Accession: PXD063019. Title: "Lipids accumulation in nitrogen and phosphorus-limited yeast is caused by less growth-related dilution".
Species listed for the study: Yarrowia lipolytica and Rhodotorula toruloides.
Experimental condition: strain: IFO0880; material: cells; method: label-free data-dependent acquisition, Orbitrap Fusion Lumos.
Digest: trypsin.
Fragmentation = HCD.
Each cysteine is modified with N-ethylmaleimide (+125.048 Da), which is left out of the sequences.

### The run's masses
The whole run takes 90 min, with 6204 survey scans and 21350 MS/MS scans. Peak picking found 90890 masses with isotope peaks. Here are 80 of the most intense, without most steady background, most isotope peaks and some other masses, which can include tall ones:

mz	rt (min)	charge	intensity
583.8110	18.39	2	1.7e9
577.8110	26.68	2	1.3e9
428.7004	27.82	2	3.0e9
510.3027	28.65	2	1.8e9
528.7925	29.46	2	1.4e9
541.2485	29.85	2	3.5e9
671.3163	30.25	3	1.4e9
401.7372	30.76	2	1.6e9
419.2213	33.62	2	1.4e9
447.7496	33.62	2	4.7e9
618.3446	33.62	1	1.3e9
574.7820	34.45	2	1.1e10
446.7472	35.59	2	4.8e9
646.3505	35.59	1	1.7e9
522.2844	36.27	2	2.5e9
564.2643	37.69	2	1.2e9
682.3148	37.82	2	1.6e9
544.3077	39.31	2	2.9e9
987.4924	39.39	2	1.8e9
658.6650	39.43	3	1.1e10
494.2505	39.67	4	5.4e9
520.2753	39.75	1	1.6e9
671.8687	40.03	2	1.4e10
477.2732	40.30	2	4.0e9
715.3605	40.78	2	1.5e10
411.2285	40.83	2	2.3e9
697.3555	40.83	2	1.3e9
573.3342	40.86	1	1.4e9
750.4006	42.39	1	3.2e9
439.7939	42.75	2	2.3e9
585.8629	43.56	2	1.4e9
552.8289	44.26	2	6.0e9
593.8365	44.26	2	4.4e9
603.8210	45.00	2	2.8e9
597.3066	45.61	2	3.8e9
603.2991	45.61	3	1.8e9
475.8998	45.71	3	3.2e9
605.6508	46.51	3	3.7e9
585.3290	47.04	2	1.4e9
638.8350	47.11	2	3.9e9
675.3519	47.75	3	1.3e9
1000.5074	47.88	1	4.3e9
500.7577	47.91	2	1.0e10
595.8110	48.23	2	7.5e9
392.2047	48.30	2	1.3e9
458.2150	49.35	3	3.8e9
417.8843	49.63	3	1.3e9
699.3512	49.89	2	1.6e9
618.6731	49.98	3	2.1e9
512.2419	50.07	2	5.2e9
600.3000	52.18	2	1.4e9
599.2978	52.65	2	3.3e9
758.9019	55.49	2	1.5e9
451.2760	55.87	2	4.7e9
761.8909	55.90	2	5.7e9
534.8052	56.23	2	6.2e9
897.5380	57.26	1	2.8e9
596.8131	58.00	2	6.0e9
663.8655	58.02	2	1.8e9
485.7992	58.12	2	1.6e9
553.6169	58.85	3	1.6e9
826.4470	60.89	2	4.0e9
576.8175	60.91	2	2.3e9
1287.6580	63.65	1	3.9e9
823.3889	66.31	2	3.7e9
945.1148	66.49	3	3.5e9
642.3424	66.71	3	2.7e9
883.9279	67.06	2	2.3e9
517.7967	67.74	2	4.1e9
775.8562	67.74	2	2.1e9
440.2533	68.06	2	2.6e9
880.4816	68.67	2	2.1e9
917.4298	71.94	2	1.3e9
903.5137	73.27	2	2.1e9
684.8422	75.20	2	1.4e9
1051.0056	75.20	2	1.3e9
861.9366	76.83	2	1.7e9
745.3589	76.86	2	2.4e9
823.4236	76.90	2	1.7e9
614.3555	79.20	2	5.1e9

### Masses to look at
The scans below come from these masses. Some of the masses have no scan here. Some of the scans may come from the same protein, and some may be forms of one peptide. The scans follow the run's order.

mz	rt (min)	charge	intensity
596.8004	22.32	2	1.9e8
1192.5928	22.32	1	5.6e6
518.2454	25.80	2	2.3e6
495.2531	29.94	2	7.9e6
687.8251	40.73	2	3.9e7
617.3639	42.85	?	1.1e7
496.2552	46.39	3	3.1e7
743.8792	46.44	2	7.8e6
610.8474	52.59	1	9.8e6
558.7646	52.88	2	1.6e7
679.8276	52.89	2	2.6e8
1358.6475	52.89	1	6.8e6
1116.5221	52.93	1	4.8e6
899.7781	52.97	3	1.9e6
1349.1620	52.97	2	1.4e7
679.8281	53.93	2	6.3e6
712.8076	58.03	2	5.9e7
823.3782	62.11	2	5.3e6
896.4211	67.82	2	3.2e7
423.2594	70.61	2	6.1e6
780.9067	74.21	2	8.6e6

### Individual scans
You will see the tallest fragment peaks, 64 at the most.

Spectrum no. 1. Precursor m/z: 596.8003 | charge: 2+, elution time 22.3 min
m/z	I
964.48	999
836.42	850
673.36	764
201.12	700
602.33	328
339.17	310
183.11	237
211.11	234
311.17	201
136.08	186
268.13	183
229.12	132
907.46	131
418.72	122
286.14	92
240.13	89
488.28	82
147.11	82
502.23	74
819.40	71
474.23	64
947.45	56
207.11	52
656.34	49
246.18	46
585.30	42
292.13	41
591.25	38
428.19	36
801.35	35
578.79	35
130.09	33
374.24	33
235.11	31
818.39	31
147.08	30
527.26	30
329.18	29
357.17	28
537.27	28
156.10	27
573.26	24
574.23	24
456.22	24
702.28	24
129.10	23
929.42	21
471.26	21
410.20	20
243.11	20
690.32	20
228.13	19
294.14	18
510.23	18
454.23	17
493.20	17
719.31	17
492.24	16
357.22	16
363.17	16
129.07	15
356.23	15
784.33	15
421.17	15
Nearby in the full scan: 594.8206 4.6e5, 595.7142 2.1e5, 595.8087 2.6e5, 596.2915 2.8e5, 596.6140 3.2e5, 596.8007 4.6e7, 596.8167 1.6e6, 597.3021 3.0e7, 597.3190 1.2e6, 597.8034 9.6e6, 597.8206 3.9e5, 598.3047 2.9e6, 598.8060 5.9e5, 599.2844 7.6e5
Peptide call: EVGAYANNQVK, confident, 99%
Fragment assignments:
147.11: y1
246.18: y2
374.24: y3
488.28: y4
602.33: y5
673.36: y6
836.42: y7
418.72: y7++
907.46: y8
454.23: y8++
964.48: y9
229.12: b2
286.14: b3
357.17: b4
129.10: y1-H2O
130.09: y1-NH3
356.23: y3-H2O
357.22: y3-NH3
471.26: y4-NH3
585.30: y5-NH3
656.34: y6-NH3
819.40: y7-NH3
410.20: y7-NH3++
947.45: y9-NH3
474.23: y9-NH3++
211.11: b2-H2O
268.13: b3-H2O
339.17: b4-H2O
502.23: b5-H2O
573.26: b6-H2O
801.35: b8-H2O
201.12: a2
329.18: a4
129.07: internal GA
207.11: internal AY-CO
228.13: internal QV
235.11: internal AY
243.11: internal NQ
292.13: internal GAY
363.17: internal GAYA
428.19: internal ANNQ
456.22: internal NNQV
136.08: immonium Y

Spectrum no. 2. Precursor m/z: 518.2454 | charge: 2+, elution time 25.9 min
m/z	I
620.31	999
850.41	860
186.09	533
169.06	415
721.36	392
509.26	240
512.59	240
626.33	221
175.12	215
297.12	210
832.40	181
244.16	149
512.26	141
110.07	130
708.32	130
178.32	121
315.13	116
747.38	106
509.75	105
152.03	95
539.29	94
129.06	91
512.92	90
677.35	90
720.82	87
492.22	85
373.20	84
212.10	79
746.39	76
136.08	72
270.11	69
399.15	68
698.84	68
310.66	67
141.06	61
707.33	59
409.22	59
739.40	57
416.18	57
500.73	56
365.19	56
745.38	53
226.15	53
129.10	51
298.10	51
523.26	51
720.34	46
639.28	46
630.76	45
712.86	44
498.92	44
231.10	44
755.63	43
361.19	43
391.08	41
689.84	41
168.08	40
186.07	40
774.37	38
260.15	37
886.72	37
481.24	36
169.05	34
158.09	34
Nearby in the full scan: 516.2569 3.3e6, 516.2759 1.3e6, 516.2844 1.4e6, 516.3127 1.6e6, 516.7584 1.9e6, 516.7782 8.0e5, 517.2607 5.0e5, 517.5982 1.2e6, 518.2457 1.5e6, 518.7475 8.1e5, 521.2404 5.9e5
Peptide call: GQETPNFSR, confident, 99%
Fragment assignments:
175.12: y1
409.22: y3
523.26: y4
620.31: y5
310.66: y5++
721.36: y6
361.19: y6++
850.41: y7
186.09: b2
315.13: b3
416.18: b4
832.40: y7-H2O
168.08: b2-H2O
169.06: b2-NH3
297.12: b3-H2O
298.10: b3-NH3
399.15: b4-NH3
158.09: a2
212.10: internal PN
231.10: internal ET

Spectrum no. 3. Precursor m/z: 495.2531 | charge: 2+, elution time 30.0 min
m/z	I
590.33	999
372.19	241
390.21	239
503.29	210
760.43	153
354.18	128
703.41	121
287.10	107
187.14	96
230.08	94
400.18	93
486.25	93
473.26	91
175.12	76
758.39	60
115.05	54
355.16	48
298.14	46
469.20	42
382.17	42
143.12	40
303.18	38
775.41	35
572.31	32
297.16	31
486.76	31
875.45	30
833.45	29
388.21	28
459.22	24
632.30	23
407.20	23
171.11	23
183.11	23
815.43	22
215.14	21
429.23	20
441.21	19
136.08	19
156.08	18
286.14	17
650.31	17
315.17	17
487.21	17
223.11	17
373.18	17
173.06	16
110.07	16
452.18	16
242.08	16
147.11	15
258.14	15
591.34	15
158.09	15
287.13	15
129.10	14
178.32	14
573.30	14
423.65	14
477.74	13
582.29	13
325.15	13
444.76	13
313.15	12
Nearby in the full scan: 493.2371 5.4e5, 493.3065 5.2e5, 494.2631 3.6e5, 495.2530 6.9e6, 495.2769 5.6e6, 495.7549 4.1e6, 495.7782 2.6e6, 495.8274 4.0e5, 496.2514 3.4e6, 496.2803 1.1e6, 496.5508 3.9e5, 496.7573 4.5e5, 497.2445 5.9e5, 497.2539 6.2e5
Peptide call: GGDGLSISQR, confident, 99%
Fragment assignments:
175.12: y1
303.18: y2
390.21: y3
503.29: y4
590.33: y5
703.41: y6
760.43: y7
875.45: y8
115.05: b2
230.08: b3
287.10: b4
400.18: b5
487.21: b6
158.09: y1-NH3
373.18: y3-NH3
572.31: y5-H2O
573.30: y5-NH3
429.23: y8-H2O++
382.17: b5-H2O
469.20: b6-H2O
582.29: b7-H2O
372.19: a5
459.22: a6
143.12: internal GL-CO
171.11: internal GL
173.06: internal GD
258.14: internal GLS

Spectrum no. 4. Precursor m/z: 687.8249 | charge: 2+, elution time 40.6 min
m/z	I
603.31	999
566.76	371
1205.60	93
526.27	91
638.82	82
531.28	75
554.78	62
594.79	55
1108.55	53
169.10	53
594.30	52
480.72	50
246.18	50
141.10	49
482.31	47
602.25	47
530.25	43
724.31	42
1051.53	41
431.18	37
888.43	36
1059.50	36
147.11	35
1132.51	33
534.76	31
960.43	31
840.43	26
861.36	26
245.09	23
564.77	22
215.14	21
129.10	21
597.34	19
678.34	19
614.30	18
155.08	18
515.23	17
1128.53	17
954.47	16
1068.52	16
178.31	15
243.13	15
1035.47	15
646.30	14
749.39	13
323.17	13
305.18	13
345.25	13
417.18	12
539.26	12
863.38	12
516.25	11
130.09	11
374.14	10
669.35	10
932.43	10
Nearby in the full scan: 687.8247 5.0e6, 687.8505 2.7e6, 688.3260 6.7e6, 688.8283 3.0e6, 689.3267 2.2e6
Peptide call: LEPM(ox)ELDPETGK, confident, 99%
Fragment assignments:
147.11: y1
305.18: y3
531.28: y5
646.30: y6
888.43: y8
1035.47: y9
1132.51: y10
566.76: y10++
243.13: b2
129.10: y1-H2O
130.09: y1-NH3
1068.52: y10-CH4SO
534.76: y10-CH4SO++
215.14: a2
374.14: internal EPM(ox)
602.25: internal PM(ox)ELD

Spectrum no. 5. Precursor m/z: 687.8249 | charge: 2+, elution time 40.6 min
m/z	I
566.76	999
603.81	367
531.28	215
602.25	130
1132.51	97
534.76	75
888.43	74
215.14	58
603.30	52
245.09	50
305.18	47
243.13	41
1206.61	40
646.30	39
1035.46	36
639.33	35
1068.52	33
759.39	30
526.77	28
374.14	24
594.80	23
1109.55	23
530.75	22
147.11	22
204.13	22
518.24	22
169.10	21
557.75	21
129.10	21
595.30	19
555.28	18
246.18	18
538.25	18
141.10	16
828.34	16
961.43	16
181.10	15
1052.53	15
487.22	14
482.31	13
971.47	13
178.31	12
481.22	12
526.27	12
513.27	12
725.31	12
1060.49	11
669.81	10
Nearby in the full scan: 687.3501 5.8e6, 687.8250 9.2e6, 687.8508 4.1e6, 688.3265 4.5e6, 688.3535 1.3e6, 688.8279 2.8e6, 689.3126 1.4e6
Same precursor as scan 4 and at about the same time. Shared peaks include scan 4's y1, y3, y5, y6, y8, y9, y10 and y10++.
Peptide call: LEPM(ox)ELDPETGK, confident, 99%
Fragment assignments:
147.11: y1
204.13: y2
305.18: y3
531.28: y5
646.30: y6
759.39: y7
888.43: y8
1035.46: y9
518.24: y9++
1132.51: y10
566.76: y10++
243.13: b2
487.22: b4
129.10: y1-H2O
513.27: y5-H2O
971.47: y9-CH4SO
1068.52: y10-CH4SO
534.76: y10-CH4SO++
557.75: y10-H2O++
215.14: a2
245.09: internal PM(ox)
374.14: internal EPM(ox)
602.25: internal PM(ox)ELD

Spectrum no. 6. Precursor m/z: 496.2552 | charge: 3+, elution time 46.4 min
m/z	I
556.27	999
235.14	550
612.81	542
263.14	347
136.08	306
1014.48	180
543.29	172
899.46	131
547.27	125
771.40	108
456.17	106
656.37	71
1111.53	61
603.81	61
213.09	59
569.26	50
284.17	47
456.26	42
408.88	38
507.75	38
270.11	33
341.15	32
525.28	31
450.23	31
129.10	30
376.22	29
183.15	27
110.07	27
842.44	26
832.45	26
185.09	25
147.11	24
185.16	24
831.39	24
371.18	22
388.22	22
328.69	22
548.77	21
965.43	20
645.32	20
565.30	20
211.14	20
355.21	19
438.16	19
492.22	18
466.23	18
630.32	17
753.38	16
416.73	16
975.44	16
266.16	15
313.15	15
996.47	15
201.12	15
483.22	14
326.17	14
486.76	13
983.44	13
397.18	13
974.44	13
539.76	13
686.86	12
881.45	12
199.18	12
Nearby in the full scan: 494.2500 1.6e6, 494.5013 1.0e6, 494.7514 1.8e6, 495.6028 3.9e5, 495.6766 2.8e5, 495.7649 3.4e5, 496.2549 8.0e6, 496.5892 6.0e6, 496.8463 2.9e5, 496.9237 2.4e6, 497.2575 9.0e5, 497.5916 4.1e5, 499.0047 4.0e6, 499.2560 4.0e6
Peptide call: YVLPDGADISTAHK, confident, 99%
Fragment assignments:
147.11: y1
284.17: y2
355.21: y3
456.26: y4
543.29: y5
656.37: y6
328.69: y6++
771.40: y7
842.44: y8
899.46: y9
450.23: y9++
1014.48: y10
507.75: y10++
1111.53: y11
556.27: y11++
371.18: y11+++
612.81: y12++
408.88: y12+++
263.14: b2
376.22: b3
645.32: b6
831.39: b8
129.10: y1-H2O
266.16: y2-H2O
525.28: y5-H2O
881.45: y9-H2O
996.47: y10-H2O
547.27: y11-H2O++
603.81: y12-H2O++
235.14: a2
183.15: internal LP-CO
185.09: internal PD-CO
201.12: internal IS
211.14: internal LP
213.09: internal PD
270.11: internal PDG
326.17: internal LPD
341.15: internal PDGA
397.18: internal STAH
456.17: internal PDGAD
569.26: internal PDGADI
110.07: immonium H
136.08: immonium Y

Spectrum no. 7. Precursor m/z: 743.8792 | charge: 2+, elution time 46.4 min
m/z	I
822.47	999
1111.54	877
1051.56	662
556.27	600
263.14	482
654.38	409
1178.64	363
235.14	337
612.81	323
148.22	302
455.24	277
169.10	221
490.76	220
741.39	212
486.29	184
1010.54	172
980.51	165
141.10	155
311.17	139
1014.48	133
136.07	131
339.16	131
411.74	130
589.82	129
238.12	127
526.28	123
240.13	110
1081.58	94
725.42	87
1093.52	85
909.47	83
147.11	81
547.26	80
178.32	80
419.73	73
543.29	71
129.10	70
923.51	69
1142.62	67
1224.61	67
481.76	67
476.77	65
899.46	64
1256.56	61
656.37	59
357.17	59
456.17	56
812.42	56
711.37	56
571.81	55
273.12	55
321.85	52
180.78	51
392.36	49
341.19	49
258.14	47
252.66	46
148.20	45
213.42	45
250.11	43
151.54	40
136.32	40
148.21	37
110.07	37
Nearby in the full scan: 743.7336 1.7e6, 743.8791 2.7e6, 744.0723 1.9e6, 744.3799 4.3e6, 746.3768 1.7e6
The same neutral mass as scan 6, in a different charge state and at about the same time. The peaks in common include that scan's y1, y5, y6, y9, y10, y11, y11++ and y12++.
Peptide call: YVLPDGADISTAHK, confident, 99%
Fragment assignments:
147.11: y1
543.29: y5
656.37: y6
899.46: y9
1014.48: y10
1111.54: y11
556.27: y11++
1224.61: y12
612.81: y12++
263.14: b2
129.10: y1-H2O
1093.52: y11-H2O
547.26: y11-H2O++
235.14: a2
456.17: internal PDGAD
110.07: immonium H
136.07: immonium Y

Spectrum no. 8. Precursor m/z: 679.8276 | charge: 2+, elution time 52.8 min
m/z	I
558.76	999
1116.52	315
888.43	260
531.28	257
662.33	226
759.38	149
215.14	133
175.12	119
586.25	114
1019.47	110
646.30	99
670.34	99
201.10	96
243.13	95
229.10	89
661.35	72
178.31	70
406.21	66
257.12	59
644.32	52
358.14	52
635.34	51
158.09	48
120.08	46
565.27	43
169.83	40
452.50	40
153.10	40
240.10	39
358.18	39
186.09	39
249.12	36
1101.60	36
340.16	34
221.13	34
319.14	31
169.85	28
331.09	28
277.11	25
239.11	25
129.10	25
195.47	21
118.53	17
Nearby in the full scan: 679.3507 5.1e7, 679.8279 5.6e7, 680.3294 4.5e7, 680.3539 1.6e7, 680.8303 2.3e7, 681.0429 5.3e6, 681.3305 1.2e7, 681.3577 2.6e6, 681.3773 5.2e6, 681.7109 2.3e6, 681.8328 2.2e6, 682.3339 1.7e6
Compared with scan 4, this peptide measures about 15.99 Da lighter. Shared peaks include that scan's b2, y5, y6 and y8. Shifted by that mass, divided by the ion's charge: scan 4's y9 to 1019.47, y10 to 1116.52, y10++ to 558.76.
Peptide call: LEPMELDPETGK, confident, 99%
Fragment assignments:
531.28: y5
646.30: y6
759.38: y7
888.43: y8
1019.47: y9
1116.52: y10
558.76: y10++
243.13: b2
129.10: y1-H2O
215.14: a2
201.10: internal PM-CO
229.10: internal PM
586.25: internal PMELD

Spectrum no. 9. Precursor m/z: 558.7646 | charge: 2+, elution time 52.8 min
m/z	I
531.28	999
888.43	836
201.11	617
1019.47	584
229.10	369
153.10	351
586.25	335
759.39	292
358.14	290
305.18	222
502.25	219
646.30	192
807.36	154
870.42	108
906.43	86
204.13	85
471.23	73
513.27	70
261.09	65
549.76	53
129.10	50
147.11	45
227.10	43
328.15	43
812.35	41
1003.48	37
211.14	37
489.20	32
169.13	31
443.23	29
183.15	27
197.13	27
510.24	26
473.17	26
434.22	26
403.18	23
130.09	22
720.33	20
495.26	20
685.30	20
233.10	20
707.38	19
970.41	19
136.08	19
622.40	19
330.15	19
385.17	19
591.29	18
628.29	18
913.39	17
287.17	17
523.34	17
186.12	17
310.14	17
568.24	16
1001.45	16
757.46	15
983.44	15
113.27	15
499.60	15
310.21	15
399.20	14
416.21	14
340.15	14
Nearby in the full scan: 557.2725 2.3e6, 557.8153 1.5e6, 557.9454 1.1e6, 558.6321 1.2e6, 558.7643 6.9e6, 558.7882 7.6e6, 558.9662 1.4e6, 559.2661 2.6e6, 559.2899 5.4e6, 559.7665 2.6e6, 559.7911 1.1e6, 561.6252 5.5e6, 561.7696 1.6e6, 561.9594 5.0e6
Compared with scan 8, this peptide measures about 242.13 Da lighter. The two peak together, so the shorter may have broken off the longer in the ion source. Shared peaks include that scan's y5, y6, y7, y8 and y9.
Peptide call: PMELDPETGK, confident, 99%
Fragment assignments:
147.11: y1
204.13: y2
305.18: y3
434.22: y4
531.28: y5
646.30: y6
759.39: y7
888.43: y8
1019.47: y9
510.24: y9++
229.10: b2
358.14: b3
471.23: b4
586.25: b5
812.35: b7
913.39: b8
970.41: b9
129.10: y1-H2O
130.09: y1-NH3
186.12: y2-H2O
287.17: y3-H2O
416.21: y4-H2O
513.27: y5-H2O
628.29: y6-H2O
870.42: y8-H2O
1001.45: y9-H2O
568.24: b5-H2O
201.11: a2
330.15: a3
443.23: a4
549.76: prec-H2O++
227.10: internal PE
233.10: internal ME-CO
261.09: internal ME
310.14: internal PET-H2O
328.15: internal PET
385.17: internal PETG
489.20: internal MELD

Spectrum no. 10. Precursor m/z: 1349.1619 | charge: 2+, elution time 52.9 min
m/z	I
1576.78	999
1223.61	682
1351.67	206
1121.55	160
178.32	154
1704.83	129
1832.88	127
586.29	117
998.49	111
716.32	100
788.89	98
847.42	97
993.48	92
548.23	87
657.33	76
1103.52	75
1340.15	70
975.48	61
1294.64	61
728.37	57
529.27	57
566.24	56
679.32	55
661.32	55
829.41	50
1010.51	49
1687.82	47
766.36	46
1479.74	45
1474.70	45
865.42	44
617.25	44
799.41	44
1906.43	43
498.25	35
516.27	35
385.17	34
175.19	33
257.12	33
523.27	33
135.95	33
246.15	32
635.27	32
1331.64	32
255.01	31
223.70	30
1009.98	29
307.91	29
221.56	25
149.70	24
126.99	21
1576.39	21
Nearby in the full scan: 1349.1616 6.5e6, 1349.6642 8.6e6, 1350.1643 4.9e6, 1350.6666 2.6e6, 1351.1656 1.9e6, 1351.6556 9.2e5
Peptide call: YSESVISVQQPGAGAPGAGAAAAAGGPEAR, confident, 99%
Fragment assignments:
246.15: y2
529.27: y5
586.29: y6
657.33: y7
728.37: y8
799.41: y9
998.49: y12
1223.61: y15
1294.64: y16
1351.67: y17
1479.74: y19
1576.78: y20
788.89: y20++
1704.83: y21
1832.88: y22
1009.98: y24++
566.24: b5
679.32: b6
766.36: b7
865.42: b8
993.48: b9
1121.55: b10
1474.70: b15
1687.82: y21-NH3
548.23: b5-H2O
661.32: b6-H2O
847.42: b8-H2O
975.48: b9-H2O
1103.52: b10-H2O
1340.15: prec-H2O++
257.12: internal QQ

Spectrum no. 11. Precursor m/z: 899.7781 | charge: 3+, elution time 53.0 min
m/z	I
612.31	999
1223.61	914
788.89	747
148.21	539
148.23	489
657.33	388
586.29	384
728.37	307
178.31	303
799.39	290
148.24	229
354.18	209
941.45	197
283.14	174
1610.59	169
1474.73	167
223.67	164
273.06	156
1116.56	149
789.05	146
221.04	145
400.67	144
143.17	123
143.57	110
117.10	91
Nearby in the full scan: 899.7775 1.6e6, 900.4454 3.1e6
The same neutral mass as scan 10, in a different charge state and at about the same time. Recurring here: scan 10's b15, y6, y7, y8, y15 and y20++.
Peptide call: YSESVISVQQPGAGAPGAGAAAAAGGPEAR, tentative, 60%
Fragment assignments:
586.29: y6
657.33: y7
728.37: y8
1223.61: y15
612.31: y15++
788.89: y20++
1474.73: b15
283.14: internal QPG
354.18: internal QQP

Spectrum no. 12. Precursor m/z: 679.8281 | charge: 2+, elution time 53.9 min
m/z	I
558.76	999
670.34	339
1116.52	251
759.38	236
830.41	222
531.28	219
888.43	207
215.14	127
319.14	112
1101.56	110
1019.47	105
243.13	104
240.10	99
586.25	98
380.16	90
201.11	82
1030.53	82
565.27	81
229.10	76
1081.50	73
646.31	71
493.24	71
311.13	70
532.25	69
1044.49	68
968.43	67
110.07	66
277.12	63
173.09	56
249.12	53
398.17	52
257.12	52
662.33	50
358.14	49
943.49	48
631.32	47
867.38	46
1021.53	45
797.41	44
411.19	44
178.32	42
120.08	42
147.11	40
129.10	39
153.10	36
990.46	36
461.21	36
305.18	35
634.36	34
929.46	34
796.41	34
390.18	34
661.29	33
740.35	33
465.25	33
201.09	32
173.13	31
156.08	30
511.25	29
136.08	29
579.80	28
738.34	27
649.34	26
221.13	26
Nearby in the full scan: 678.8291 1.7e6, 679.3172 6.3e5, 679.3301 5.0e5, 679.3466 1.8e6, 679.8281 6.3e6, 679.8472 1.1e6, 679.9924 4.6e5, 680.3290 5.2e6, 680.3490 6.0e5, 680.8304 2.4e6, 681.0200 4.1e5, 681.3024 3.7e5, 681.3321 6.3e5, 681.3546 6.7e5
The same precursor as scan 8. Shared peaks include that scan's b2, y5, y6, y7, y8, y9, y10 and y10++.
Peptide call: LEPMELDPETGK, confident, 99%
Fragment assignments:
147.11: y1
305.18: y3
531.28: y5
646.31: y6
759.38: y7
888.43: y8
1019.47: y9
1116.52: y10
558.76: y10++
243.13: b2
129.10: y1-H2O
215.14: a2
201.11: internal PM-CO
229.10: internal PM
358.14: internal EPM
586.25: internal PMELD

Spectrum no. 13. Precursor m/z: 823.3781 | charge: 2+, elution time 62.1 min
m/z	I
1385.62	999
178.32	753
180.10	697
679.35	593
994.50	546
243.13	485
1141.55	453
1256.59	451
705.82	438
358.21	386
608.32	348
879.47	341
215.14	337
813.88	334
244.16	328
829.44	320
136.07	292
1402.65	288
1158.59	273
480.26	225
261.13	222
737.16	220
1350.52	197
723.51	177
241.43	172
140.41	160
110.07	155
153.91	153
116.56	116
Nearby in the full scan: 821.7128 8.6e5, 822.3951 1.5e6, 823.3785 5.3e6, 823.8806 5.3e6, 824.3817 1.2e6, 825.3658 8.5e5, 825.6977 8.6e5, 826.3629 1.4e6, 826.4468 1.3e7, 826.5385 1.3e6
Peptide call: LM(ox)EDFDSLAGAAAYR, confident, 99%
Fragment assignments:
480.26: y4
608.32: y6
679.35: y7
879.47: y9
994.50: y10
1141.55: y11
1256.59: y12
1385.62: y13
261.13: b2
136.07: immonium Y

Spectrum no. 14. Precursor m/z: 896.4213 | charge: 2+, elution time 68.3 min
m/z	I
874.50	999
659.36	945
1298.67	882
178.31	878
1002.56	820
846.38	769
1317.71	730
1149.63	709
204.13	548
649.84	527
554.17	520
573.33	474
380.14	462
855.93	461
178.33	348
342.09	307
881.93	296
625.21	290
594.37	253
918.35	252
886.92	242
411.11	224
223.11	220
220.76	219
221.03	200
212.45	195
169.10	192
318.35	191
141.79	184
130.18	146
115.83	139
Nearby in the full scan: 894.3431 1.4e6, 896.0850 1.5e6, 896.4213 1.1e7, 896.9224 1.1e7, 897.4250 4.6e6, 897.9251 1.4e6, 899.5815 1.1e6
Peptide call: EDDDPAFQSTIANAIGK, fairly confident, 90%
Fragment assignments:
204.13: y2
573.33: y6
874.50: y9
1002.56: y10
1149.63: y11
1317.71: y13
659.36: y13++
918.35: b8
342.09: b3-H2O
554.17: b5-H2O
625.21: b6-H2O
169.10: internal PA

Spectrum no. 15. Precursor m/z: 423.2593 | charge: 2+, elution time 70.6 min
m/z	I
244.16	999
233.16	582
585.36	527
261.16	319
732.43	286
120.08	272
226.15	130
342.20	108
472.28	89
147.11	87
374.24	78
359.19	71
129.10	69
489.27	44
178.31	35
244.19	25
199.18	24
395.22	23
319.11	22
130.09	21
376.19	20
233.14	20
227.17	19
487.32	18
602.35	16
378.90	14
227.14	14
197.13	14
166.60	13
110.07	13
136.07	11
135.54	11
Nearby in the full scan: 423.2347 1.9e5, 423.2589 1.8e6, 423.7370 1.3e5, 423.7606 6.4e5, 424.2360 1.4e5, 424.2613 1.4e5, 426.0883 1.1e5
Peptide call: IFIIDPK, tentative, 50%; alternatively LFLIDPK, tentative, 50%
Fragment assignments for the first candidate:
147.11: y1
244.16: y2
359.19: y3
472.28: y4
585.36: y5
732.43: y6
261.16: b2
374.24: b3
487.32: b4
602.35: b5
129.10: y1-H2O
130.09: y1-NH3
226.15: y2-H2O
227.14: y2-NH3
233.16: a2
199.18: internal II-CO
227.17: internal II
342.20: internal IID
489.27: internal FIID
120.08: immonium F

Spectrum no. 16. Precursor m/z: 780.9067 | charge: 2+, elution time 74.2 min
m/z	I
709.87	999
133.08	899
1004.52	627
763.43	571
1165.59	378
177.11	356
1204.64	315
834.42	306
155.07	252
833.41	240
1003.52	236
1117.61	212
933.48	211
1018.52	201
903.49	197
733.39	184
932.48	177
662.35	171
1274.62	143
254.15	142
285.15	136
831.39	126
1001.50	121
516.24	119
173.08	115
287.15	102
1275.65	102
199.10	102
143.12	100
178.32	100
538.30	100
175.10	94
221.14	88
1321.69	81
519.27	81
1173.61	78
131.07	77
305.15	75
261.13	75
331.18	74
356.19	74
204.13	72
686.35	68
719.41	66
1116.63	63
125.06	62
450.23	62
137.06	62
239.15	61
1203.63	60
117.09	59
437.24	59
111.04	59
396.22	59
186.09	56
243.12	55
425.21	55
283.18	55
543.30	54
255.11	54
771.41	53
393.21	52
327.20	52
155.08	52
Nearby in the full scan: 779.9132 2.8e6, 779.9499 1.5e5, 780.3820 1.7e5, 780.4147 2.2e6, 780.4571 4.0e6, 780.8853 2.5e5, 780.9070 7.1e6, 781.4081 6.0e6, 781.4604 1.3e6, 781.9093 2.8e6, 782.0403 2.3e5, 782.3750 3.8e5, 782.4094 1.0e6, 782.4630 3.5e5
Peptide call: AAPGVFDGIAPMSSLK, fairly confident, 90%
Fragment assignments:
662.35: y6
733.39: y7
903.49: y9
1018.52: y10
1165.59: y11
709.87: y14++
396.22: b5
543.30: b6
1001.50: y10-NH3
254.15: internal PGV
516.24: internal PGVFD
Likely co-fragmented peptide: GINASIAVWQDVTGK [z=2] - y2 204.13, b3 285.15, b4 356.19, y5 519.27, y7 833.41, y8 932.48, y9 1003.52, y11 1203.63

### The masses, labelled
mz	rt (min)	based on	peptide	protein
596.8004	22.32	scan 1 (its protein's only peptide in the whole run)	EVGAYANNQVK	Glutathione S-transferase (A0A2T0AH77) (rests on one peptide)
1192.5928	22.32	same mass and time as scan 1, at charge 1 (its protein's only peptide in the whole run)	EVGAYANNQVK	Glutathione S-transferase (A0A2T0AH77) (rests on one peptide)
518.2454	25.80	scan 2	GQETPNFSR	Elongation factor G, mitochondrial (A0A0K3C9M7)
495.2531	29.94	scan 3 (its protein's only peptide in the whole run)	GGDGLSISQR	Peroxisomal ABC transporter (A0A511KME8) (rests on one peptide)
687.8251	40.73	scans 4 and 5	LEPM(ox)ELDPETGK	Elongation factor G, mitochondrial (A0A0K3C9M7)
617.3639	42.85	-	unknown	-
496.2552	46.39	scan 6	YVLPDGADISTAHK	BY PROTMAP: gi|472585985|gb|EMS23527.1| acyl-CoA thioester hydrolase [Rhodosporidium toruloides NP11] gi|647395616|emb|CDR37178.1| RHTO0S02e11628g1_1 [Rhodosporidium toruloides] (A0A0K3CAP5)
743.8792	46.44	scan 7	YVLPDGADISTAHK	BY PROTMAP: gi|472585985|gb|EMS23527.1| acyl-CoA thioester hydrolase [Rhodosporidium toruloides NP11] gi|647395616|emb|CDR37178.1| RHTO0S02e11628g1_1 [Rhodosporidium toruloides] (A0A0K3CAP5)
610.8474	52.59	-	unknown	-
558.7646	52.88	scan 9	PMELDPETGK	Elongation factor G, mitochondrial (A0A0K3C9M7)
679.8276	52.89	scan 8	LEPMELDPETGK	Elongation factor G, mitochondrial (A0A0K3C9M7)
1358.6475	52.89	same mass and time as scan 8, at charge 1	LEPMELDPETGK	Elongation factor G, mitochondrial (A0A0K3C9M7)
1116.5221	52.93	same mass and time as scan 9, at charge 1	PMELDPETGK	Elongation factor G, mitochondrial (A0A0K3C9M7)
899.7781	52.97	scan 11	YSESVISVQQPGAGAPGAGAAAAAGGPEAR (uncertain)	BY PROTMAP: gi|472584451|gb|EMS22045.1| protein of UPF0121 family [Rhodosporidium toruloides NP11] gi|647395210|emb|CDR36458.1| RHTO0S02e02454g1_1 [Rhodosporidium toruloides] (A0A0K3CRU5), if the peptide is right
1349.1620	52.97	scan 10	YSESVISVQQPGAGAPGAGAAAAAGGPEAR	BY PROTMAP: gi|472584451|gb|EMS22045.1| protein of UPF0121 family [Rhodosporidium toruloides NP11] gi|647395210|emb|CDR36458.1| RHTO0S02e02454g1_1 [Rhodosporidium toruloides] (A0A0K3CRU5)
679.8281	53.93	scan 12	LEPMELDPETGK	Elongation factor G, mitochondrial (A0A0K3C9M7)
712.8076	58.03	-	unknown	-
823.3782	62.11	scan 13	LM(ox)EDFDSLAGAAAYR	BY PROTMAP: gi|472585985|gb|EMS23527.1| acyl-CoA thioester hydrolase [Rhodosporidium toruloides NP11] gi|647395616|emb|CDR37178.1| RHTO0S02e11628g1_1 [Rhodosporidium toruloides] (A0A0K3CAP5)
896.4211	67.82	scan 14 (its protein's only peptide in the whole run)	EDDDPAFQSTIANAIGK	Replication protein A subunit (A0A0K3CE99) (rests on one peptide)
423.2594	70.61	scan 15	IFIIDPK (I or L uncertain)	thioredoxin-dependent peroxiredoxin (A0A0K3CAW1)
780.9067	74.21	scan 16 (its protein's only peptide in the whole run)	AAPGVFDGIAPMSSLK	Proteophosphoglycan ppg4 (A0A2S9ZZ53) (rests on one peptide)

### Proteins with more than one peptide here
- Scans 2, 4, 5, 8, 9 and 12: 3 peptides of Elongation factor G, mitochondrial (FGENESH: predicted gene_2.367, A0A0K3C9M7). These scans cover residues 504-512 and 600-611 of its 789 residues.
- Scans 6, 7 and 13: 2 peptides of BY PROTMAP: gi|472585985|gb|EMS23527.1| acyl-CoA thioester hydrolase [Rhodosporidium toruloides NP11] gi|647395616|emb|CDR37178.1| RHTO0S02e11628g1_1 [Rhodosporidium toruloides] (FGENESH: predicted gene_1.82, A0A0K3CAP5). These scans cover residues 168-196 of its 500 residues.